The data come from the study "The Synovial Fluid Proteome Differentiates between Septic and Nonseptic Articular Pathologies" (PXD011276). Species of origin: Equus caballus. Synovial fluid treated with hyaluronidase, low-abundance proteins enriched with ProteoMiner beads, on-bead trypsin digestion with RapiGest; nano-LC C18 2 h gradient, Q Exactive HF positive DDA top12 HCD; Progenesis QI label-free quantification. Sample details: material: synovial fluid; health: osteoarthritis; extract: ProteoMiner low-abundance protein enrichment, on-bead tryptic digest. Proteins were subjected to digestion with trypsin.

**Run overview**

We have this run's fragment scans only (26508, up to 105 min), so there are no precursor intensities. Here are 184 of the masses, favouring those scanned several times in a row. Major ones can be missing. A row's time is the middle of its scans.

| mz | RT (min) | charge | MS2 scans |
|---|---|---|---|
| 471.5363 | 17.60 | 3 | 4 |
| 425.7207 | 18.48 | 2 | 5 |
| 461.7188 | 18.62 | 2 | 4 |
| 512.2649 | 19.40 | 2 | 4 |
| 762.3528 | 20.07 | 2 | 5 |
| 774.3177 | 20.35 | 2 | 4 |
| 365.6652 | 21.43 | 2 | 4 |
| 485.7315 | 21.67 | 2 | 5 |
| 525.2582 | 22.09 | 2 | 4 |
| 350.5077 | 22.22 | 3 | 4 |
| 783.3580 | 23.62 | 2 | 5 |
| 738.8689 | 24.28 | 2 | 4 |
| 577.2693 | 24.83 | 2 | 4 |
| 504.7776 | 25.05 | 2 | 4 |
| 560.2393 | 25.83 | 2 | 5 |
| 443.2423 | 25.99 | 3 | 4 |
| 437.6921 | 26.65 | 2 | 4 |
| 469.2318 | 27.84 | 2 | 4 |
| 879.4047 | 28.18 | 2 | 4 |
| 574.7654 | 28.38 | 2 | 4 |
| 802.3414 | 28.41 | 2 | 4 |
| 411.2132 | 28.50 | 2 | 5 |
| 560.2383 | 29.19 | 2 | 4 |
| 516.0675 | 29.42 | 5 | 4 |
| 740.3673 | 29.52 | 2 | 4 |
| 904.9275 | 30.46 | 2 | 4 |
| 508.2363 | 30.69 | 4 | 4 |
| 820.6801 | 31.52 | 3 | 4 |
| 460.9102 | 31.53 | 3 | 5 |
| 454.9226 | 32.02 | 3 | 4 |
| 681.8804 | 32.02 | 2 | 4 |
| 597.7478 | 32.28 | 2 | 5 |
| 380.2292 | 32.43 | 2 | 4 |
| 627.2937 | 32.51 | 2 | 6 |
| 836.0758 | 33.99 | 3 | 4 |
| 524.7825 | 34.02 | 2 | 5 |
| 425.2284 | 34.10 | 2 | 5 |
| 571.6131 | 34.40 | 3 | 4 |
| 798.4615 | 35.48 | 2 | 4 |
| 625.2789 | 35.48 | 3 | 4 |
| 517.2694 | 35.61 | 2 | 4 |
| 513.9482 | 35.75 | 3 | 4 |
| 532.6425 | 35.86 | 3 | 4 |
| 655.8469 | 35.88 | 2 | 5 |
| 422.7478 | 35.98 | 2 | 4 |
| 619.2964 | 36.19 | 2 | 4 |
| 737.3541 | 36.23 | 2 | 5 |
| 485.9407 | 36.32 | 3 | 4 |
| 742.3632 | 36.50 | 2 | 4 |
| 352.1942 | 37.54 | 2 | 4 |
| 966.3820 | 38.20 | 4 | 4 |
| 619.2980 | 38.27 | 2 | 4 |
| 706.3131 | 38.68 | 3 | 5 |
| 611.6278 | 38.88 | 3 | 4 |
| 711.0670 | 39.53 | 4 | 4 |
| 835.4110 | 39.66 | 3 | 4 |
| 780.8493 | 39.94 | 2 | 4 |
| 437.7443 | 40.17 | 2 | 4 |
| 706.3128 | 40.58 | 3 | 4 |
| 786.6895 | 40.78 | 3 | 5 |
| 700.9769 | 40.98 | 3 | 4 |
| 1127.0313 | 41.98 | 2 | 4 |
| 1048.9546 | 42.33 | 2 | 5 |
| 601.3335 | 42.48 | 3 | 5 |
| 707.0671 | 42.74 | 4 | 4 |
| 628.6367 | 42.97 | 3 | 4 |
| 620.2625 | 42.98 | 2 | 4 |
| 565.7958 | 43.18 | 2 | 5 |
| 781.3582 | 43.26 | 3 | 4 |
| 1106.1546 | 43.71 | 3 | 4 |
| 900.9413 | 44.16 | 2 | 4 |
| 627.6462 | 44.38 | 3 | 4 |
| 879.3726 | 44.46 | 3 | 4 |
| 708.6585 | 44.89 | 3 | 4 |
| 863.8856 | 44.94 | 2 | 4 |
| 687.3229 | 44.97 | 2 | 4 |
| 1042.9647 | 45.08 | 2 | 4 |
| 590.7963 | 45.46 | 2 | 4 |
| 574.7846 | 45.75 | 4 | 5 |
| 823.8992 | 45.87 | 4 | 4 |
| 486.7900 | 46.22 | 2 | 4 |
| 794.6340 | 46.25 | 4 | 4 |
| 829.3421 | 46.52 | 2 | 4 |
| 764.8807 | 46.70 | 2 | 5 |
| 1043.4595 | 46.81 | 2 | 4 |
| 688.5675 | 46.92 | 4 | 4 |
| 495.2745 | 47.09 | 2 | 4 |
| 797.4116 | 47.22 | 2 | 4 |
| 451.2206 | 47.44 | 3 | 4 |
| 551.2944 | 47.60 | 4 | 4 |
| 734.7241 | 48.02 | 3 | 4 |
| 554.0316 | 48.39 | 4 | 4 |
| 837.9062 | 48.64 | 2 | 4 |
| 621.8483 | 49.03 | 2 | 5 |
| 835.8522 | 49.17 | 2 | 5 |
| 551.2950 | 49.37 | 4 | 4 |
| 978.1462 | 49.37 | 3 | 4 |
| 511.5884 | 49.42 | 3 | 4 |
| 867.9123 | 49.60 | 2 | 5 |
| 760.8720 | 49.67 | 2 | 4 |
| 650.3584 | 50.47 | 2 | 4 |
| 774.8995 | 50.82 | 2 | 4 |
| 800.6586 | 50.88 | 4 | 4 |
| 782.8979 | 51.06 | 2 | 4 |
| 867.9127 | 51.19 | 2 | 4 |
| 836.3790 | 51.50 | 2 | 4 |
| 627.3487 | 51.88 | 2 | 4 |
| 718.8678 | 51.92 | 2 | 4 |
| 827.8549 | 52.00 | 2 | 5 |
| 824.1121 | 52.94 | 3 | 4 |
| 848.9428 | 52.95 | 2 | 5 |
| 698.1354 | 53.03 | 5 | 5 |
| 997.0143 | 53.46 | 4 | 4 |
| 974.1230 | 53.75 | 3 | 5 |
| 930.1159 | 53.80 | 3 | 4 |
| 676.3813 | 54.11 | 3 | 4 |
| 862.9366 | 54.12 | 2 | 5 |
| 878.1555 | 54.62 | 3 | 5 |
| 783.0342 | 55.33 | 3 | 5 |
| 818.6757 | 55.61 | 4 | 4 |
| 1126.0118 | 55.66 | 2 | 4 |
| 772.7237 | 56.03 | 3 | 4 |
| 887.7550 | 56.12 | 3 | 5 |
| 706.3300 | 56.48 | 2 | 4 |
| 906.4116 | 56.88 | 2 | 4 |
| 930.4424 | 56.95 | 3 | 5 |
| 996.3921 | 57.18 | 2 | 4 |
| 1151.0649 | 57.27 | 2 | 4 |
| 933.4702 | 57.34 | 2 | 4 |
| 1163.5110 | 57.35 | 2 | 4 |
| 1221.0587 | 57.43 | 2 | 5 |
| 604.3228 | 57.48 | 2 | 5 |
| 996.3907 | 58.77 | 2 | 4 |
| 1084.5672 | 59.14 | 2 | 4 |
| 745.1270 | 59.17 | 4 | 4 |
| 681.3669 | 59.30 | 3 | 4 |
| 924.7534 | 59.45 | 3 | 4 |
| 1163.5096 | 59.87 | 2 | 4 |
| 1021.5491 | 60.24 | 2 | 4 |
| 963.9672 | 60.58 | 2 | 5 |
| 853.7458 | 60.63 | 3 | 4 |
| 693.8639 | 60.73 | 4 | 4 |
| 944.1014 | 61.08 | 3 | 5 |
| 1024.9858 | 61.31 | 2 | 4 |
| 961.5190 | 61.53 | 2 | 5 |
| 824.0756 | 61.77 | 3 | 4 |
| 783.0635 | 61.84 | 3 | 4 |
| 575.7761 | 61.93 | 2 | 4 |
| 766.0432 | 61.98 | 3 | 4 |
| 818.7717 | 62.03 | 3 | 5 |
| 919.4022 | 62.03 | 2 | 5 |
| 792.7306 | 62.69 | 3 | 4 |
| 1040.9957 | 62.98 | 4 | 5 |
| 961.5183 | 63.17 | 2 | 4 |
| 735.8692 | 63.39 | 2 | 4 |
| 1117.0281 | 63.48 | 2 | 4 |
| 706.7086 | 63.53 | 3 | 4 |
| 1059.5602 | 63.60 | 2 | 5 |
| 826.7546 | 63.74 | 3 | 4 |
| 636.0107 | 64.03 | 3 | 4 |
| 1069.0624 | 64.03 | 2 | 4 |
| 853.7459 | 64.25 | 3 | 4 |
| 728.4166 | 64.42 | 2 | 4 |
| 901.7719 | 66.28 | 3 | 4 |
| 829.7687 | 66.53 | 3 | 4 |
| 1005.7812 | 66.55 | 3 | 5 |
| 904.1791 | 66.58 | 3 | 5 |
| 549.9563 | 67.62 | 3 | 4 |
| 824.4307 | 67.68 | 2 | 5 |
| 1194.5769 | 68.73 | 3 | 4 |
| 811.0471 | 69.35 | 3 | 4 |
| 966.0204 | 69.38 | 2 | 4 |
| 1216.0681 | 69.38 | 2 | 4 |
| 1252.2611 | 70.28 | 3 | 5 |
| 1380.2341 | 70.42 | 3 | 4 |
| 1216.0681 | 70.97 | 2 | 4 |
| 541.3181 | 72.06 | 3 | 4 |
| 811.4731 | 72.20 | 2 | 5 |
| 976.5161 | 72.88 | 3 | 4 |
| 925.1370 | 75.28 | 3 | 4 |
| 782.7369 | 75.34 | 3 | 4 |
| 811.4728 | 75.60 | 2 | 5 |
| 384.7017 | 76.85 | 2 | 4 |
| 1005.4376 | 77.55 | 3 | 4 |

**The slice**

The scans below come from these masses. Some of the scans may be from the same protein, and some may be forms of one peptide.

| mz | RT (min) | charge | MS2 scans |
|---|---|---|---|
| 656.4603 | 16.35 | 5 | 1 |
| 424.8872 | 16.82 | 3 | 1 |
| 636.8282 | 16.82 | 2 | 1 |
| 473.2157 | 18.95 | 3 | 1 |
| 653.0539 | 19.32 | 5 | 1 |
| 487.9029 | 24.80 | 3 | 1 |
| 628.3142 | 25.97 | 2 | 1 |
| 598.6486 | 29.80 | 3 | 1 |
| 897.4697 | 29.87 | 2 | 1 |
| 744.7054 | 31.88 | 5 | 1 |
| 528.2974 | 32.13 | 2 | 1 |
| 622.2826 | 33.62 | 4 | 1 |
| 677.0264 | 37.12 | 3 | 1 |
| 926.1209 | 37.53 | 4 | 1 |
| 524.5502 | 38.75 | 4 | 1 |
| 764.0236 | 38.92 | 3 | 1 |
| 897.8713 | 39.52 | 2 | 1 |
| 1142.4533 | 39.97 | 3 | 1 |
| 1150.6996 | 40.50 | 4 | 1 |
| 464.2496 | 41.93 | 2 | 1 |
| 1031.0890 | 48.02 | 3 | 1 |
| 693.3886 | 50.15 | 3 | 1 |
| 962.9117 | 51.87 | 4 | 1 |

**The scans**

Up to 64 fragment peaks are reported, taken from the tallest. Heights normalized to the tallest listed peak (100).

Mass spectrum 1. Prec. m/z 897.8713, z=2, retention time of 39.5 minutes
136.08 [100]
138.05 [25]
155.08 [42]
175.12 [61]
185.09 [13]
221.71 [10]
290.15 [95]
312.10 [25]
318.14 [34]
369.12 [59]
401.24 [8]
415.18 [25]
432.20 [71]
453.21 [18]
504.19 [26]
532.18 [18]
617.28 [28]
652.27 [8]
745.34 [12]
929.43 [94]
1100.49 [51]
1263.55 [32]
Peak labels:
imm Y 136.08
int(PG) 155.08
y1+ 175.12
int(PS) 185.09
b3+ 312.10
int(PGY) 318.14
b4+ 369.12
y3-NH3+ 415.18
y3+ 432.20
a5+ 504.19
b5+ 532.18
y5+ 617.28
int(PGYYGN) 652.27
y6+ 745.34
y8+ 929.43
y10+ 1100.49
y11+ 1263.55
Potential peptides:
#1 C[+39.9949]APGYYGNPSQGQPC[+57.0215]R, moderate, 70%
Protein: Basement membrane-specific heparan sulfate proteoglycan core protein (HSPG2, F7DMY7), if the peptide is right

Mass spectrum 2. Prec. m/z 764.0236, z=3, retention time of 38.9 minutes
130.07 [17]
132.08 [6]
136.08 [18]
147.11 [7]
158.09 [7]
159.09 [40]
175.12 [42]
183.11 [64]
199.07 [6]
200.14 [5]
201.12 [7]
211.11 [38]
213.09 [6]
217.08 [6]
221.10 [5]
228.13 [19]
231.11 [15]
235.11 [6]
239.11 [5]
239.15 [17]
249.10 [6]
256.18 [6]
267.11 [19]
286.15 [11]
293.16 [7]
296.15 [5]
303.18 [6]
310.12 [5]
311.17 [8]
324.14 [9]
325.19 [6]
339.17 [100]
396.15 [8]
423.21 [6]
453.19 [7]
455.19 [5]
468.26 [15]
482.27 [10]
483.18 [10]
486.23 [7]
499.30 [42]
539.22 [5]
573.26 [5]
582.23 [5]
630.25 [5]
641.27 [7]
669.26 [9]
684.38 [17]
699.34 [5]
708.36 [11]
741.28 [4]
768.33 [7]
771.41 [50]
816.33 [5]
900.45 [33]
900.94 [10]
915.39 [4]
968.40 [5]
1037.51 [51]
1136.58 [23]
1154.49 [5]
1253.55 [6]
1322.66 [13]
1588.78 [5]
Peak labels:
y1-NH3+ 158.09
imm W 159.09
y1+ 175.12
a2+ 183.11
int(SE-H2O) 199.07
int(VQ-CO) 200.14
b2+ 211.11
int(SE) 217.08
int(VQ) 228.13
int(FS) 235.11
int(EH-CO) 239.11
int(EH-H2O) 249.10
int(EH) 267.11
y2-NH3+ 286.15
int(HW-CO) 296.15
y2+ 303.18
a3+ 311.17
int(HW) 324.14
int(QPV) 325.19
b3+ 339.17
int(EEH) 396.15
int(HWV) 423.21
int(EHW) 453.19
y4-NH3+ 482.27
int(SEEH) 483.18
b4+ 486.23
y4+ 499.30
b5+ 573.26
int(EEHW) 582.23
y6+ 684.38
y7+ 771.41
y8+ 900.45
b8+ 968.40
y9+ 1037.51
y10+ 1136.58
b9+ 1154.49
b10+ 1253.55
y11+ 1322.66
Potential peptides:
#1 [-17.0265]-QVQFSEEHWVHESGQPVQR, very strong, 99%
Protein: Basement membrane-specific heparan sulfate proteoglycan core protein (HSPG2, F7DMY7)

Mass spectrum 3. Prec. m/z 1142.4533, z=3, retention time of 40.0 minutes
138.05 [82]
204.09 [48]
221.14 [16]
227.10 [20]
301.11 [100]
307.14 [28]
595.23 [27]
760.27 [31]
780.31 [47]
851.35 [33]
Peak labels:
int(PE) 227.10
b3+ 301.11
y2+ 307.14
y4+ 595.23
y6+ 780.31
y7+ 851.35
Potential peptides:
#1 DGQMPEPIGC[+57.0215]GC[+57.0215]DPQGSISNQC[+57.0215]DAAGQC[+57.0215]QC[+57.0215]K, weak, 60%
Protein: Basement membrane-specific heparan sulfate proteoglycan core protein (HSPG2, F7DMY7), if the peptide is right

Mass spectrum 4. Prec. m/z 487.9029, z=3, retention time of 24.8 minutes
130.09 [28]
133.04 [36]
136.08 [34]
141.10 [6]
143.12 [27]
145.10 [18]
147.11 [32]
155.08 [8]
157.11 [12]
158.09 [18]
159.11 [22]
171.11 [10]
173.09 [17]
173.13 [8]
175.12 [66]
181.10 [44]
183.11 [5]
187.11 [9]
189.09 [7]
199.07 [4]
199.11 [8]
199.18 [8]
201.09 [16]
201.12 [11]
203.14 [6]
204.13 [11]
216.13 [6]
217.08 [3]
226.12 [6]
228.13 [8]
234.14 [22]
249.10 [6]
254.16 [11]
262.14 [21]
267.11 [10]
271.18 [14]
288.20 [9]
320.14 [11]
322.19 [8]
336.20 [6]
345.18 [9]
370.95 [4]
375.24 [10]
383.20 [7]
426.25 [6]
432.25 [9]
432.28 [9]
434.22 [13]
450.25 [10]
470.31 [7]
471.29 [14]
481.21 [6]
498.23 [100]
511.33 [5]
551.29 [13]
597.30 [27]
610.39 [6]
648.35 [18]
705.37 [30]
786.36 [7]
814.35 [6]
Peak labels:
imm C(cam) 133.04
y1-H2O+ 157.11
y1-NH3+ 158.09
y1+ 175.12
b2+ 254.16
y2+ 322.19
b3+ 383.20
y3+ 450.25
b4-NH3+ 481.21
b4+ 498.23
y4+ 551.29
b5+ 597.30
y5+ 648.35
y6+ 705.37
a7+ 786.36
b7+ 814.35
Potential peptides:
#1 RPEDVC[+57.0215]GPTQFR, very strong, 99%
Protein: Basement membrane-specific heparan sulfate proteoglycan core protein (HSPG2, F7DMY7)

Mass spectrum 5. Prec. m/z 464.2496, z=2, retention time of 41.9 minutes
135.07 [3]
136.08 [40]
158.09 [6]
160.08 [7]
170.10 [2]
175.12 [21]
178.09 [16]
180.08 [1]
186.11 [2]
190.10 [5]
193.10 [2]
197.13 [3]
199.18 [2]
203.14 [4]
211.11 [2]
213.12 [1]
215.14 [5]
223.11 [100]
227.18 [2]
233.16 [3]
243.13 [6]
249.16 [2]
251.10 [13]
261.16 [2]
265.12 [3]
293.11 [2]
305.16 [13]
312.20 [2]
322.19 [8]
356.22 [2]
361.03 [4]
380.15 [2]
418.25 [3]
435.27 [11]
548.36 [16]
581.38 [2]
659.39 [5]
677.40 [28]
Peak labels:
imm Y 136.08
y1-NH3+ 158.09
y1+ 175.12
int(II-CO) 199.18
int(EI-CO) 215.14
a2+ 223.11
int(II) 227.18
int(IF-CO) 233.16
int(EI) 243.13
b2+ 251.10
int(IF) 261.16
int(YE-CO) 265.12
int(YE) 293.11
y2-NH3+ 305.16
y2+ 322.19
int(EII) 356.22
b3+ 380.15
y3-NH3+ 418.25
y3+ 435.27
y4+ 548.36
y5-H2O+ 659.39
y5+ 677.40
Potential peptides:
#1 SYEIIFR, very strong, 99%
Protein: Basement membrane-specific heparan sulfate proteoglycan core protein (HSPG2, F7DMY7)

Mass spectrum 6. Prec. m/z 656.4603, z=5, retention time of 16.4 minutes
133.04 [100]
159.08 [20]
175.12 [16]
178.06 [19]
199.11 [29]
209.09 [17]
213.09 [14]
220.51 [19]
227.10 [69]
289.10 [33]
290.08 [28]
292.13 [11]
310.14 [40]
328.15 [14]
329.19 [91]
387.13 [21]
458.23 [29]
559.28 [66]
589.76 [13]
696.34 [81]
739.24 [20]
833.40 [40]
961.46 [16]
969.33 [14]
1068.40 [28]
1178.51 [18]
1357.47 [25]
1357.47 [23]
Peak labels:
a1+ 133.04
int(TG) 159.08
y1+ 175.12
int(EP-CO) 199.11
int(EP-H2O) 209.09
int(EP) 227.10
int(C[+57.0215]Q) 289.10
int(C[+57.0215]E) 290.08
int(PET-H2O) 310.14
int(PET) 328.15
y3+ 329.19
int(C[+57.0215]EP) 387.13
y4+ 458.23
y5+ 559.28
y10++ 589.76
y6+ 696.34
b6+ 739.24
y7+ 833.40
y8+ 961.46
b8+ 969.33
b9+ 1068.40
y10+ 1178.51
b11+ 1357.47
Potential peptides:
#1 C[+57.0215]SC[+57.0215]HGHTEVC[+57.0215]EPETGAC[+57.0215]QGC[+57.0215]QHHTEGPR, strong, 90%
Protein: Basement membrane-specific heparan sulfate proteoglycan core protein (HSPG2, F7DMY7)

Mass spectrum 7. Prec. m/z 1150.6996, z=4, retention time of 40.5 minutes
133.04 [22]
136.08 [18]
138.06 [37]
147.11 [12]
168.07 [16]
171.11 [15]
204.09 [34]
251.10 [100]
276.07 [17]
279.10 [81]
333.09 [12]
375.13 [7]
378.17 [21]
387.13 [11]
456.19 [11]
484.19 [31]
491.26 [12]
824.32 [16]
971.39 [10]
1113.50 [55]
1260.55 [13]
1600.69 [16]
Peak labels:
imm C(cam) 133.04
imm Y 136.08
y1+ 147.11
a2+ 251.10
int(C[+57.0215]D) 276.07
b2+ 279.10
int(C[+57.0215]DG) 333.09
int(VC[+57.0215]D) 375.13
b3+ 378.17
int(PC[+57.0215]E) 387.13
int(TPPC[+57.0215]) 456.19
int(PPC[+57.0215]E) 484.19
y4+ 491.26
y10+ 1113.50
y11+ 1260.55
y14+ 1600.69
Potential peptides:
#1 DYVC[+57.0215]DGQEDC[+57.0215]KDGSDELDC[+57.0215]GPTPPC[+57.0215]EPNEFPC[+57.0215]GNGHC[+57.0215]ALK, weak, 60%
Protein: Basement membrane-specific heparan sulfate proteoglycan core protein (HSPG2, F7DMY7), if the peptide is right

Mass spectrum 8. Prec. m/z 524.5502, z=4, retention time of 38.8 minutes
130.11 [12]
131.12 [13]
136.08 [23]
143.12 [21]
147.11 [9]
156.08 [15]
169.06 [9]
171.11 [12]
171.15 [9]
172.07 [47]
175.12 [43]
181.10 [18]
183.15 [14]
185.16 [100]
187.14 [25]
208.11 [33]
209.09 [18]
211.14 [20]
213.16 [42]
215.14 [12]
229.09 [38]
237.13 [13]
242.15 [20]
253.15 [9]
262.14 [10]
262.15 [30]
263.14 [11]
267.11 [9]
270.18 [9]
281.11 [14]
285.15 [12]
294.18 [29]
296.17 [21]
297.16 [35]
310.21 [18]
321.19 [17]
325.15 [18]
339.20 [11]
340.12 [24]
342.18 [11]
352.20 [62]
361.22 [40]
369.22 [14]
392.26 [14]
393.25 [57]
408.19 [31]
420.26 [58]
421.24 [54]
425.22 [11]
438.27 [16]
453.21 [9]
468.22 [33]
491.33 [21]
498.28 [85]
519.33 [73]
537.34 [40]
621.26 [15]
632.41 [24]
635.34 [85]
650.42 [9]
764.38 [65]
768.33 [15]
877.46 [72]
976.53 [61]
Peak labels:
int(GI-CO) 143.12
int(GI) 171.11
int(GN) 172.07
y1+ 175.12
int(PL-CO) 183.15
int(LV-CO) 185.16
b2-H2O+ 208.11
b2-NH3+ 209.09
int(PL) 211.14
int(LV) 213.16
int(GNG) 229.09
int(HV) 237.13
int(LQ) 242.15
y2+ 262.15
int(EH) 267.11
int(GIV) 270.18
int(NGI) 285.15
int(PLV) 310.21
b3-H2O+ 321.19
b3+ 339.20
int(GNGI) 342.18
y3+ 361.22
b4-H2O+ 420.26
b4-NH3+ 421.24
b4+ 438.27
y4+ 498.28
b5-H2O+ 519.33
b5+ 537.34
b6-H2O+ 632.41
y5+ 635.34
b6+ 650.42
y6+ 764.38
y7+ 877.46
y8+ 976.53
Potential peptides:
#1 QPLVVLQGNGIVLEHHVSR, very strong, 99%
Protein: Basement membrane-specific heparan sulfate proteoglycan core protein (HSPG2, F7DMY7)

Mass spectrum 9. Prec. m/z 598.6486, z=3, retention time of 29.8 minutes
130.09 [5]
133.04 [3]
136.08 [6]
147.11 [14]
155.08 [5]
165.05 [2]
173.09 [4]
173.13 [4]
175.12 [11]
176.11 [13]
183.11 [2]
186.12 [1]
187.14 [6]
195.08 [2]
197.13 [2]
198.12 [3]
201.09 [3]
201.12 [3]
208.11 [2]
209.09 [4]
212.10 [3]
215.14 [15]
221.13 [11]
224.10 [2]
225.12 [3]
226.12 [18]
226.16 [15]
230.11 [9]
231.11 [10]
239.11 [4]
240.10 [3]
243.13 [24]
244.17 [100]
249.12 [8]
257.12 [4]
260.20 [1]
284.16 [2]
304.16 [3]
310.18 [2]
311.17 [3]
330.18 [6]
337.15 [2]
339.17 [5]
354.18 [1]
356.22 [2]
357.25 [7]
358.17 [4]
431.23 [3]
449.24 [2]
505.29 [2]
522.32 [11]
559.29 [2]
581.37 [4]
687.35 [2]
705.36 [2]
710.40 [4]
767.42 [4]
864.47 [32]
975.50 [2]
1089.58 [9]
Peak labels:
y1+ 175.12
a2+ 221.13
b2-H2O+ 231.11
b2+ 249.12
b3-H2O+ 330.18
int(QQP) 354.18
int(TQQ) 358.17
b4-H2O+ 431.23
b4+ 449.24
y4-NH3+ 505.29
y4+ 522.32
b5-H2O+ 559.29
b6-H2O+ 687.35
b6+ 705.36
y6+ 710.40
y7+ 767.42
y8+ 864.47
y9-NH3+ 975.50
y10+ 1089.58
Potential peptides:
#1 FTVTQQPQPGSTPLHR, very strong, 99%
Protein: Basement membrane-specific heparan sulfate proteoglycan core protein (HSPG2, F7DMY7)

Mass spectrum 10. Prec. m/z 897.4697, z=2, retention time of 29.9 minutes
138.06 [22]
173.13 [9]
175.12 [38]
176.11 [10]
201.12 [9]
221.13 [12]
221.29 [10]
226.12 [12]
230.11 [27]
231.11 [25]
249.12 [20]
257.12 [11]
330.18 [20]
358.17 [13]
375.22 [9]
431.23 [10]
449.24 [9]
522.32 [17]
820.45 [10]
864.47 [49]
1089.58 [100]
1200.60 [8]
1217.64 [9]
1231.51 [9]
Same neutral mass as scan 9, at another charge and at about the same time. Recurring here: scan 9's b2+, b4+, y1+, y4+, y8+ and y10+.
Peak labels:
int(TV-CO) 173.13
y1+ 175.12
int(TV) 201.12
a2+ 221.13
int(QP) 226.12
int(TQ) 230.11
b2-H2O+ 231.11
b2+ 249.12
int(QQ) 257.12
b3-H2O+ 330.18
int(TQQ) 358.17
b4-H2O+ 431.23
b4+ 449.24
y4+ 522.32
y8+ 864.47
y10+ 1089.58
y11-NH3+ 1200.60
y11+ 1217.64
Potential peptides:
#1 FTVTQQPQPGSTPLHR, strong, 90%
Protein: Basement membrane-specific heparan sulfate proteoglycan core protein (HSPG2, F7DMY7)

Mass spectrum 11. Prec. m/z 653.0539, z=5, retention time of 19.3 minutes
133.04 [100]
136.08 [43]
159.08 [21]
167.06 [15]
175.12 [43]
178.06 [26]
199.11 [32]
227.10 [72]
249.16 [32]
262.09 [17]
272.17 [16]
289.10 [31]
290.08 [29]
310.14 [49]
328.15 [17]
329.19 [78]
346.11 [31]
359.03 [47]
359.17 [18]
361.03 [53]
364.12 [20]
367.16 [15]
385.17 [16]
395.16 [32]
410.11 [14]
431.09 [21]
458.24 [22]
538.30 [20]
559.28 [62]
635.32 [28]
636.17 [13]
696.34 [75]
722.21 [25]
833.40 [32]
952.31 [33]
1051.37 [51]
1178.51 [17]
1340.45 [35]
Peak labels:
imm C(cam) 133.04
y1+ 175.12
y2+ 272.17
int(GAC[+57.0215]) 289.10
int(PET-H2O) 310.14
int(PET) 328.15
y3+ 329.19
int(PETG) 385.17
y4+ 458.24
y5+ 559.28
y6+ 696.34
b6+ 722.21
y7+ 833.40
b8+ 952.31
b9+ 1051.37
y10+ 1178.51
b11+ 1340.45
Potential peptides:
#1 C[+39.9949]SC[+57.0215]HGHTEVC[+57.0215]EPETGAC[+57.0215]QGC[+57.0215]QHHTEGPR, very weak, 35%
Protein: Basement membrane-specific heparan sulfate proteoglycan core protein (HSPG2, F7DMY7), if the peptide is right

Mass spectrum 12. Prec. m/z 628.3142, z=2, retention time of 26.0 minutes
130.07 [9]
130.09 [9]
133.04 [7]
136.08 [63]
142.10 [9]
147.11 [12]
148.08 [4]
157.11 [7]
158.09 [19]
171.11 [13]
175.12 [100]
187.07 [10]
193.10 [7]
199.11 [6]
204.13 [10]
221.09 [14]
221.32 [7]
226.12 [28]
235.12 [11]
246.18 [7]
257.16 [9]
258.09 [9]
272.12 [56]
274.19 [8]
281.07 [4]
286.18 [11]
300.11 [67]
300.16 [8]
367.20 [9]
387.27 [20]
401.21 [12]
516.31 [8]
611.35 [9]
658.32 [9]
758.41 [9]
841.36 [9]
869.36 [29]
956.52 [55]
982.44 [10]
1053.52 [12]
Peak labels:
y1-H2O+ 157.11
y1-NH3+ 158.09
int(PT-CO) 171.11
y1+ 175.12
int(PT) 199.11
y2-NH3+ 257.16
a2+ 272.12
y2+ 274.19
b2+ 300.11
y3+ 387.27
y4+ 516.31
y6+ 758.41
a7+ 841.36
b7+ 869.36
y8+ 956.52
b8+ 982.44
Potential peptides:
#1 C[+39.9949]RPTNQEIVR, moderate, 75%
Protein: Basement membrane-specific heparan sulfate proteoglycan core protein (HSPG2, F7DMY7), if the peptide is right

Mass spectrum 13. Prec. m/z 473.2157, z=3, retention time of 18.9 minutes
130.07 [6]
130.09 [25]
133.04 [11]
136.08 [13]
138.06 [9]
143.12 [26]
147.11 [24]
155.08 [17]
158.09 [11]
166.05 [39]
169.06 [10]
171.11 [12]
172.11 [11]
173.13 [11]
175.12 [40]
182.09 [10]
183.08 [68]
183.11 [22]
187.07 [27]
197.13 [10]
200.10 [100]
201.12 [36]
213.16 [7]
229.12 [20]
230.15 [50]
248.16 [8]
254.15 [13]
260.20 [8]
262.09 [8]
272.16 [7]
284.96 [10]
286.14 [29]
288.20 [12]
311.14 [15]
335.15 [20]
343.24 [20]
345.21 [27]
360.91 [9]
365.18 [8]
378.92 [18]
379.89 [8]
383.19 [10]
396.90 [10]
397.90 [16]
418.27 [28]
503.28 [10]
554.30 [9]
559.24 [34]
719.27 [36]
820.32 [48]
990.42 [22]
Peak labels:
imm C(cam) 133.04
y1-NH3+ 158.09
a2+ 172.11
y1+ 175.12
b2-H2O+ 182.09
b2-NH3+ 183.08
b2+ 200.10
int(GLT-H2O) 254.15
int(GLT) 272.16
int(VEG) 286.14
y2+ 335.15
y4+ 559.24
y5+ 719.27
y6+ 820.32
y8+ 990.42
Potential peptides:
#1 AQVEGLTC[+57.0215]SHC[+57.0215]R, very strong, 99%
Protein: Basement membrane-specific heparan sulfate proteoglycan core protein (HSPG2, F7DMY7)

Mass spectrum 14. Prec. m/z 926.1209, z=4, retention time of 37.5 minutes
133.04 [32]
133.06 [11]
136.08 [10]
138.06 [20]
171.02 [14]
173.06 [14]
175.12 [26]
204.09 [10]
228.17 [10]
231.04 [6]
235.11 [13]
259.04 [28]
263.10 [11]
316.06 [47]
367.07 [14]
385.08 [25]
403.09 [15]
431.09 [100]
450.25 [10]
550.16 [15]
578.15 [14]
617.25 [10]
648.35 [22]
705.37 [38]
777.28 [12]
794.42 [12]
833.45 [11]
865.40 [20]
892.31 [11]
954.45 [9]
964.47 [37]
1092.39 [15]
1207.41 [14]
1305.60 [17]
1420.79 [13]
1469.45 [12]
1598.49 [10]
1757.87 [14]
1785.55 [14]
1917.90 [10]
Relative to scan 4, this peptide measures about 2239.77 Da heavier. Recurring here: that scan's y1+, y3+, y5+ and y6+.
Peak labels:
imm C(cam) 133.04
int(DG) 173.06
y1+ 175.12
a2+ 231.04
int(DF-CO) 235.11
b2+ 259.04
int(DF) 263.10
b3+ 316.06
a4+ 403.09
b4+ 431.09
y3+ 450.25
a5+ 550.16
b5+ 578.15
y5+ 648.35
y6+ 705.37
y7+ 865.40
y8+ 964.47
y11+ 1305.60
b12+ 1469.45
b13+ 1598.49
y15+ 1757.87
y16+ 1917.90
Potential peptides:
#1 C[+39.9949]DGDFDC[+57.0215]EDRTDEADC[+57.0215]PAKRPEDVC[+57.0215]GPTQFR, moderate, 75%
Protein: Basement membrane-specific heparan sulfate proteoglycan core protein (HSPG2, F7DMY7), if the peptide is right

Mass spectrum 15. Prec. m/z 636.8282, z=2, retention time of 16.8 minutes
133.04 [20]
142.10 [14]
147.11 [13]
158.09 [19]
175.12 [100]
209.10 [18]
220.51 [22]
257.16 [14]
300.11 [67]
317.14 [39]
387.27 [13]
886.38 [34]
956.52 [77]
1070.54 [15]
Peak labels:
a1+ 133.04
y1-NH3+ 158.09
y1+ 175.12
y2-NH3+ 257.16
b2-NH3+ 300.11
b2+ 317.14
y3+ 387.27
b7+ 886.38
y8+ 956.52
Potential peptides:
#1 C[+57.0215]RPTNQEIVR, strong, 90%
Protein: Basement membrane-specific heparan sulfate proteoglycan core protein (HSPG2, F7DMY7)

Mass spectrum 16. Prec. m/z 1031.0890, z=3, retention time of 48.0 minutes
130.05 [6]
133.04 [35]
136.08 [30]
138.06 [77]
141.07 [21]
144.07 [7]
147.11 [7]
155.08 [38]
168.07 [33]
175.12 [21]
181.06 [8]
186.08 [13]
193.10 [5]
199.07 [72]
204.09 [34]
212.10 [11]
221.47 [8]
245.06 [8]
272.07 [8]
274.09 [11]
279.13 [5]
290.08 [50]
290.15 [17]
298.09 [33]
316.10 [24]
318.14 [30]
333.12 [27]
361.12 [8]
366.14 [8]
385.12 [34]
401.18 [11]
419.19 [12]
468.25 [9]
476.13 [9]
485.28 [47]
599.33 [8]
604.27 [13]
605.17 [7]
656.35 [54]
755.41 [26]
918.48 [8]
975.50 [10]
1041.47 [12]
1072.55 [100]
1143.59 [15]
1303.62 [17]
Peak labels:
imm C(cam) 133.04
imm Y 136.08
int(PG) 155.08
y1+ 175.12
int(NP) 212.10
b2+ 245.06
int(C[+57.0215]E-H2O) 272.07
int(C[+57.0215]E) 290.08
b3-H2O+ 298.09
b3+ 316.10
int(PGY) 318.14
int(TAC[+57.0215]) 333.12
int(AC[+57.0215]E) 361.12
int(PGYT) 419.19
y4-NH3+ 468.25
b4+ 476.13
y4+ 485.28
y5+ 599.33
int(PGYTGQ) 604.27
b5+ 605.17
y6+ 656.35
y7+ 755.41
y8+ 918.48
y9+ 975.50
y10+ 1072.55
y11+ 1143.59
y12+ 1303.62
Potential peptides:
#1 C[+39.9949]TAC[+57.0215]EPGYTGQYC[+57.0215]EQC[+57.0215]APGYVGNPNVR, moderate, 75%
Protein: Basement membrane-specific heparan sulfate proteoglycan core protein (HSPG2, F7DMY7), if the peptide is right

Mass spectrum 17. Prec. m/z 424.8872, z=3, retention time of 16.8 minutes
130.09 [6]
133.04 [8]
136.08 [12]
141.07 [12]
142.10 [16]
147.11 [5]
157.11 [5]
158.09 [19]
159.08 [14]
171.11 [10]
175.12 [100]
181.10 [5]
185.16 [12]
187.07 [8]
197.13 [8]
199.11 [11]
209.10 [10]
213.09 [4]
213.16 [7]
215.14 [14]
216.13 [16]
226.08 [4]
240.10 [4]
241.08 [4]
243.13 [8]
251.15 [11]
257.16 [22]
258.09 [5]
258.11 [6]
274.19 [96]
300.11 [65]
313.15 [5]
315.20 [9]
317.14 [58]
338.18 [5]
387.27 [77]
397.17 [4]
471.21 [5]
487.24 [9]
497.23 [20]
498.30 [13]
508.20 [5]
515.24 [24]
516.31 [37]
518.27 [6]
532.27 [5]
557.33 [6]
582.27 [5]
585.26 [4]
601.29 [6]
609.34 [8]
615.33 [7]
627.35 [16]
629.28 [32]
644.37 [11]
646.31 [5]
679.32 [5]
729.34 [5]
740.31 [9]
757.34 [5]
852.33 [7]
Same neutral mass as scan 15, in a different charge state and at about the same time. The peaks in common include that scan's b2+, y1+ and y3+.
Peak labels:
a1+ 133.04
y1-H2O+ 157.11
y1-NH3+ 158.09
int(PT-CO) 171.11
y1+ 175.12
int(PT-H2O) 181.10
int(IV-CO) 185.16
int(PT) 199.11
int(IV) 213.16
int(EI-CO) 215.14
int(QE-H2O) 240.10
int(EI) 243.13
y2-NH3+ 257.16
int(QE) 258.11
y2+ 274.19
b2-NH3+ 300.11
int(PTN) 313.15
b2+ 317.14
y3+ 387.27
b3-NH3+ 397.17
a4+ 487.24
b4-H2O+ 497.23
y4-H2O+ 498.30
b4+ 515.24
y4+ 516.31
a5+ 601.29
y5-NH3+ 627.35
b5+ 629.28
y5+ 644.37
a6+ 729.34
b6-NH3+ 740.31
b6+ 757.34
Potential peptides:
#1 C[+57.0215]RPTNQEIVR, very strong, 99%
Protein: Basement membrane-specific heparan sulfate proteoglycan core protein (HSPG2, F7DMY7)

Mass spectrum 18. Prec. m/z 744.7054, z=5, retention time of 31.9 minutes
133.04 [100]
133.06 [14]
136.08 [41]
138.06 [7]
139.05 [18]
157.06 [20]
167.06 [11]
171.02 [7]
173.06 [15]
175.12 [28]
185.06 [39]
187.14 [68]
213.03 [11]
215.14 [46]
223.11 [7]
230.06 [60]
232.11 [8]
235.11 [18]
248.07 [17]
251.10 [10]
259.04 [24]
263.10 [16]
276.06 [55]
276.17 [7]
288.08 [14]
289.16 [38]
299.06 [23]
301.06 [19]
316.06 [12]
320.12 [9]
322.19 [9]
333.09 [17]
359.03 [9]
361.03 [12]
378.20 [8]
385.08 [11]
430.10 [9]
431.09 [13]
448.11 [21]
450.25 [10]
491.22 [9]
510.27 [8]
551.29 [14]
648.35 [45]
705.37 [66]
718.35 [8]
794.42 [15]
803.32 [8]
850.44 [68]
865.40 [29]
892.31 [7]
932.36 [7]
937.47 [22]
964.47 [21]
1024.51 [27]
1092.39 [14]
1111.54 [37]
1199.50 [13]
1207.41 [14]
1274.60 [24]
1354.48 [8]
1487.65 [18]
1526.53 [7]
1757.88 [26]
Peak labels:
a1+ 133.04
y1+ 175.12
a2+ 248.07
b2+ 276.06
int(DGD) 288.08
int(GDF) 320.12
y2+ 322.19
b3+ 333.09
b4-H2O+ 430.10
b4+ 448.11
y3+ 450.25
y4+ 551.29
y5+ 648.35
y6+ 705.37
y7+ 865.40
y8+ 964.47
y15+ 1757.88
Potential peptides:
#1 C[+57.0215]DGDFDC[+57.0215]EDRTDEADC[+57.0215]PAKRPEDVC[+57.0215]GPTQFR selected as M+1, strong, 90%
Protein: Basement membrane-specific heparan sulfate proteoglycan core protein (HSPG2, F7DMY7)

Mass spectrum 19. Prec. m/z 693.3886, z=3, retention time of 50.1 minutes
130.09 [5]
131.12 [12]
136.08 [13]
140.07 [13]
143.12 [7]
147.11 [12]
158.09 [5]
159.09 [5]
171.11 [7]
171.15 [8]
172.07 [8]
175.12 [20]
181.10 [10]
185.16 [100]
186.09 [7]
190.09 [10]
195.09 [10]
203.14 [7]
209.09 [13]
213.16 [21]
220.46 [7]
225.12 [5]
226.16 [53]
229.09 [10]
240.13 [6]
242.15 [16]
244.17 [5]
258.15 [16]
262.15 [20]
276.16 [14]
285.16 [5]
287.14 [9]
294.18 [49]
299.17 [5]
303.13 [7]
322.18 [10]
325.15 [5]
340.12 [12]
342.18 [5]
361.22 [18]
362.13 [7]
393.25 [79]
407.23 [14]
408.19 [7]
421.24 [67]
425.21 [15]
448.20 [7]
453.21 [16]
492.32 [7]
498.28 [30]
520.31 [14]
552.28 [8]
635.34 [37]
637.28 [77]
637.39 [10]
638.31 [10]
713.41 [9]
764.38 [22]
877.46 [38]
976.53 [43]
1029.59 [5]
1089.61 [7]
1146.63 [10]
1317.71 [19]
Against scan 8, this peptide measures about 17.03 Da lighter. The peaks in common include that scan's y1+, y2+, y3+, y4+, y5+, y6+, y7+ and y8+. Shifted by that mass: scan 8's b3+ to 322.18, b4+ to 421.24, b5+ to 520.31.
Peak labels:
y1-NH3+ 158.09
y1+ 175.12
a2+ 181.10
b2+ 209.09
int(GNG) 229.09
y2+ 262.15
int(NGI) 285.16
a3+ 294.18
int(LQG) 299.17
b3+ 322.18
int(GNGI) 342.18
y3+ 361.22
a4+ 393.25
b4+ 421.24
a5+ 492.32
y4+ 498.28
b5+ 520.31
y5+ 635.34
y6+ 764.38
y7+ 877.46
y8+ 976.53
y9+ 1089.61
y10+ 1146.63
y12+ 1317.71
Potential peptides:
#1 [-17.0265]-QPLVVLQGNGIVLEHHVSR, very strong, 99%
Protein: Basement membrane-specific heparan sulfate proteoglycan core protein (HSPG2, F7DMY7)

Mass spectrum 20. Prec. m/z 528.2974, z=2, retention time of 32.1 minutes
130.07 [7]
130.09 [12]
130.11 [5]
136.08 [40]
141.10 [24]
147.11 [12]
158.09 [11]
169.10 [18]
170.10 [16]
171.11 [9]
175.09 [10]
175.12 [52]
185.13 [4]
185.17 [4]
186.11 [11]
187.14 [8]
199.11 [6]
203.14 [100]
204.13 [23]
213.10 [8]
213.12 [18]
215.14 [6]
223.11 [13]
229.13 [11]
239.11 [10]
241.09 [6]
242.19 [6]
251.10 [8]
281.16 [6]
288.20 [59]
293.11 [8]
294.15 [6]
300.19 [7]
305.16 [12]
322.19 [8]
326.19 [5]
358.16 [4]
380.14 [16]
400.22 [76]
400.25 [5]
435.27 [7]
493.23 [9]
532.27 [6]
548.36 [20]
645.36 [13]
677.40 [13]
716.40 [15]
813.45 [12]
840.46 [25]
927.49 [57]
Against scan 5, the neutral mass is about 128.10 Da heavier. The peaks in common include scan 5's y1+, y2+, y3+, y4+ and y5+.
Peak labels:
imm Y 136.08
y1-NH3+ 158.09
y1+ 175.12
b2-NH3+ 199.11
y2-NH3+ 305.16
y2+ 322.19
int(SYE) 380.14
y3+ 435.27
int(SYEI) 493.23
y4+ 548.36
y5+ 677.40
b6-H2O+ 716.40
y6+ 840.46
y7+ 927.49
Potential peptides:
#1 KSYEIIFR, very strong, 99%
Protein: Basement membrane-specific heparan sulfate proteoglycan core protein (HSPG2, F7DMY7)

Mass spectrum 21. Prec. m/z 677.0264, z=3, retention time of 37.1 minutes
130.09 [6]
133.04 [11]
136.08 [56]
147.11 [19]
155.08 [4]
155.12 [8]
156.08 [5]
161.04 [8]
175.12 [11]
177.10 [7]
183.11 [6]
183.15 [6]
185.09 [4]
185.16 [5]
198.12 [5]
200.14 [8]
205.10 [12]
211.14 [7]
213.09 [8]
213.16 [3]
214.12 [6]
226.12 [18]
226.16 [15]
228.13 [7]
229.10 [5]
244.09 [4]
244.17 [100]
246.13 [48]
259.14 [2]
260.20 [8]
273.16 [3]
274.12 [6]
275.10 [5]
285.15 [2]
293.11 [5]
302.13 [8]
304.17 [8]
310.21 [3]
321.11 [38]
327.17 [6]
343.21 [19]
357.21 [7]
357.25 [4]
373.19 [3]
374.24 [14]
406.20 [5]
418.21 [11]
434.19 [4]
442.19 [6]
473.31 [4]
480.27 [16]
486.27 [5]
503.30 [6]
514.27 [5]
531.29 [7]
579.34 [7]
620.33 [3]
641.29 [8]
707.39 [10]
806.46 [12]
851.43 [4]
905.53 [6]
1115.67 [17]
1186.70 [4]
Peak labels:
a1+ 133.04
y1+ 175.12
a2+ 246.13
b2+ 274.12
int(PLV) 310.21
int(PQT) 327.17
y3+ 343.21
int(PQTD) 442.19
y4+ 480.27
y5+ 579.34
int(PQTDQA) 641.29
y6+ 707.39
y7+ 806.46
y8+ 905.53
y10+ 1115.67
y11+ 1186.70
Potential peptides:
#1 C[+57.0215]LPQTDQAPLVVQVHPAR, very strong, 99%
Protein: Basement membrane-specific heparan sulfate proteoglycan core protein (HSPG2, F7DMY7)

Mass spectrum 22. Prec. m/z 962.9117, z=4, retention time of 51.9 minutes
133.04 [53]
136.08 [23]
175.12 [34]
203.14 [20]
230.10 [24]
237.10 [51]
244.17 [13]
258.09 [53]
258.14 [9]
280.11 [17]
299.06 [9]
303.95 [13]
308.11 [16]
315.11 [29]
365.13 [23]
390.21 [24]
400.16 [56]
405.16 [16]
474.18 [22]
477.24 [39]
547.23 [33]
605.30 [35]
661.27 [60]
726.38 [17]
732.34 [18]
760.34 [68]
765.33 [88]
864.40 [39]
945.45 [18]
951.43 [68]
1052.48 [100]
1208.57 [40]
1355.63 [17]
Peak labels:
imm C(cam) 133.04
imm Y 136.08
y1+ 175.12
int(PC[+57.0215]-CO) 230.10
int(PC[+57.0215]) 258.09
int(GVT) 258.14
int(C[+57.0215]F-CO) 280.11
int(C[+57.0215]F) 308.11
b3+ 315.11
int(C[+57.0215]FG) 365.13
y3+ 390.21
int(PC[+57.0215]F) 405.16
y4+ 477.24
y5+ 605.30
y6+ 765.33
y7+ 864.40
y8+ 951.43
y9+ 1052.48
y11+ 1208.57
y12+ 1355.63
Potential peptides:
#1 GPC[+57.0215]PDGHFYLEHSASC[+57.0215]LPC[+57.0215]FC[+57.0215]FGVTSVC[+57.0215]QSSQR selected as M+1, strong, 90%
Protein: Basement membrane-specific heparan sulfate proteoglycan core protein (HSPG2, F7DMY7)

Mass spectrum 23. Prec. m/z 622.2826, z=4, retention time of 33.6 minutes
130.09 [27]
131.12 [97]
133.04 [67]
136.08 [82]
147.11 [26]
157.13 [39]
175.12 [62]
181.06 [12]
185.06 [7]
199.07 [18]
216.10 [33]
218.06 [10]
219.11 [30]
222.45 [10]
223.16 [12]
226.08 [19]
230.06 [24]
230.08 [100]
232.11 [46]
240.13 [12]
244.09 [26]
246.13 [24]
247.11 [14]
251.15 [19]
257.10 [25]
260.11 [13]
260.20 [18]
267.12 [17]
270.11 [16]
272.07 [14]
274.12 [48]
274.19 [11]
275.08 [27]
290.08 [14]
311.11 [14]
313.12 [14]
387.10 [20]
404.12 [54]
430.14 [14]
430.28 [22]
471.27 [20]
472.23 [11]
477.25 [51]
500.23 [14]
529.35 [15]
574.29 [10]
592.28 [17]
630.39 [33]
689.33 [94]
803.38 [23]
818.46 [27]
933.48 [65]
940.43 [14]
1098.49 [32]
Peak labels:
y1-NH3+ 130.09
imm C(cam) 133.04
y1+ 147.11
int(AGS) 216.10
a2+ 246.13
y2+ 260.20
int(PDG) 270.11
b2+ 274.12
int(C[+57.0215]NE) 404.12
int(PDGC[+57.0215]) 430.14
y4+ 477.25
y5+ 592.28
y6+ 689.33
y7+ 803.38
y8+ 940.43
y10+ 1098.49
Potential peptides:
#1 LC[+57.0215]NEC[+57.0215]VAGSFHLSAHNPDGC[+57.0215]LK, strong, 90%
Protein: Basement membrane-specific heparan sulfate proteoglycan core protein (HSPG2, F7DMY7)

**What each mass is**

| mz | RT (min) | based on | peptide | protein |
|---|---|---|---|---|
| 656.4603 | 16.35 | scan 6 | C[+57.0215]SC[+57.0215]HGHTEVC[+57.0215]EPETGAC[+57.0215]QGC[+57.0215]QHHTEGPR | HSPG2 |
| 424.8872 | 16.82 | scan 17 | C[+57.0215]RPTNQEIVR | HSPG2 |
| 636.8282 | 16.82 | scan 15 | C[+57.0215]RPTNQEIVR | HSPG2 |
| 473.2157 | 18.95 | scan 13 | AQVEGLTC[+57.0215]SHC[+57.0215]R | HSPG2 |
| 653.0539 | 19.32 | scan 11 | C[+39.9949]SC[+57.0215]HGHTEVC[+57.0215]EPETGAC[+57.0215]QGC[+57.0215]QHHTEGPR (only a guess) | HSPG2, if the peptide is right |
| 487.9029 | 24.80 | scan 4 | RPEDVC[+57.0215]GPTQFR | HSPG2 |
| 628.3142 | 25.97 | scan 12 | C[+39.9949]RPTNQEIVR (uncertain) | HSPG2, if the peptide is right |
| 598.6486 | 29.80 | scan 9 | FTVTQQPQPGSTPLHR | HSPG2 |
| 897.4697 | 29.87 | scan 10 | FTVTQQPQPGSTPLHR | HSPG2 |
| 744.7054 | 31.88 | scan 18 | C[+57.0215]DGDFDC[+57.0215]EDRTDEADC[+57.0215]PAKRPEDVC[+57.0215]GPTQFR selected as M+1 | HSPG2 |
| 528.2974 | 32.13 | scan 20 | KSYEIIFR | HSPG2 |
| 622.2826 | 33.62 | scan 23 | LC[+57.0215]NEC[+57.0215]VAGSFHLSAHNPDGC[+57.0215]LK | HSPG2 |
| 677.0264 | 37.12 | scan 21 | C[+57.0215]LPQTDQAPLVVQVHPAR | HSPG2 |
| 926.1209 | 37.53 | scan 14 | C[+39.9949]DGDFDC[+57.0215]EDRTDEADC[+57.0215]PAKRPEDVC[+57.0215]GPTQFR (uncertain) | HSPG2, if the peptide is right |
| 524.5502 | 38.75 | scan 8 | QPLVVLQGNGIVLEHHVSR | HSPG2 |
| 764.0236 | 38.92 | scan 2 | [-17.0265]-QVQFSEEHWVHESGQPVQR | HSPG2 |
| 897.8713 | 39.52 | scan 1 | C[+39.9949]APGYYGNPSQGQPC[+57.0215]R (uncertain) | HSPG2, if the peptide is right |
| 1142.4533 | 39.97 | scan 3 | DGQMPEPIGC[+57.0215]GC[+57.0215]DPQGSISNQC[+57.0215]DAAGQC[+57.0215]QC[+57.0215]K (uncertain) | HSPG2, if the peptide is right |
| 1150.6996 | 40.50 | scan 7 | DYVC[+57.0215]DGQEDC[+57.0215]KDGSDELDC[+57.0215]GPTPPC[+57.0215]EPNEFPC[+57.0215]GNGHC[+57.0215]ALK (uncertain) | HSPG2, if the peptide is right |
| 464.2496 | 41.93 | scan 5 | SYEIIFR | HSPG2 |
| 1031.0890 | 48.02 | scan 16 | C[+39.9949]TAC[+57.0215]EPGYTGQYC[+57.0215]EQC[+57.0215]APGYVGNPNVR (uncertain) | HSPG2, if the peptide is right |
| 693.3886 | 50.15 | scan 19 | [-17.0265]-QPLVVLQGNGIVLEHHVSR | HSPG2 |
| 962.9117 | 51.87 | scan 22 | GPC[+57.0215]PDGHFYLEHSASC[+57.0215]LPC[+57.0215]FC[+57.0215]FGVTSVC[+57.0215]QSSQR selected as M+1 | HSPG2 |

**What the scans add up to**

- Scans 2, 4, 5, 6, 8, 9, 10, 13, 15, 17, 18, 19, 20, 21, 22 and 23: 13 peptides of Basement membrane-specific heparan sulfate proteoglycan core protein (HSPG2, F7DMY7). These scans cover residues 366-396, 525-557, 683-701, 891-900, 924-945, 1033-1067, 1181-1208, 1319-1330, 1479-1486 and 1690-1707 of its 4425 residues. Scans 1, 3, 7, 11, 12, 14 and 16 may belong here too.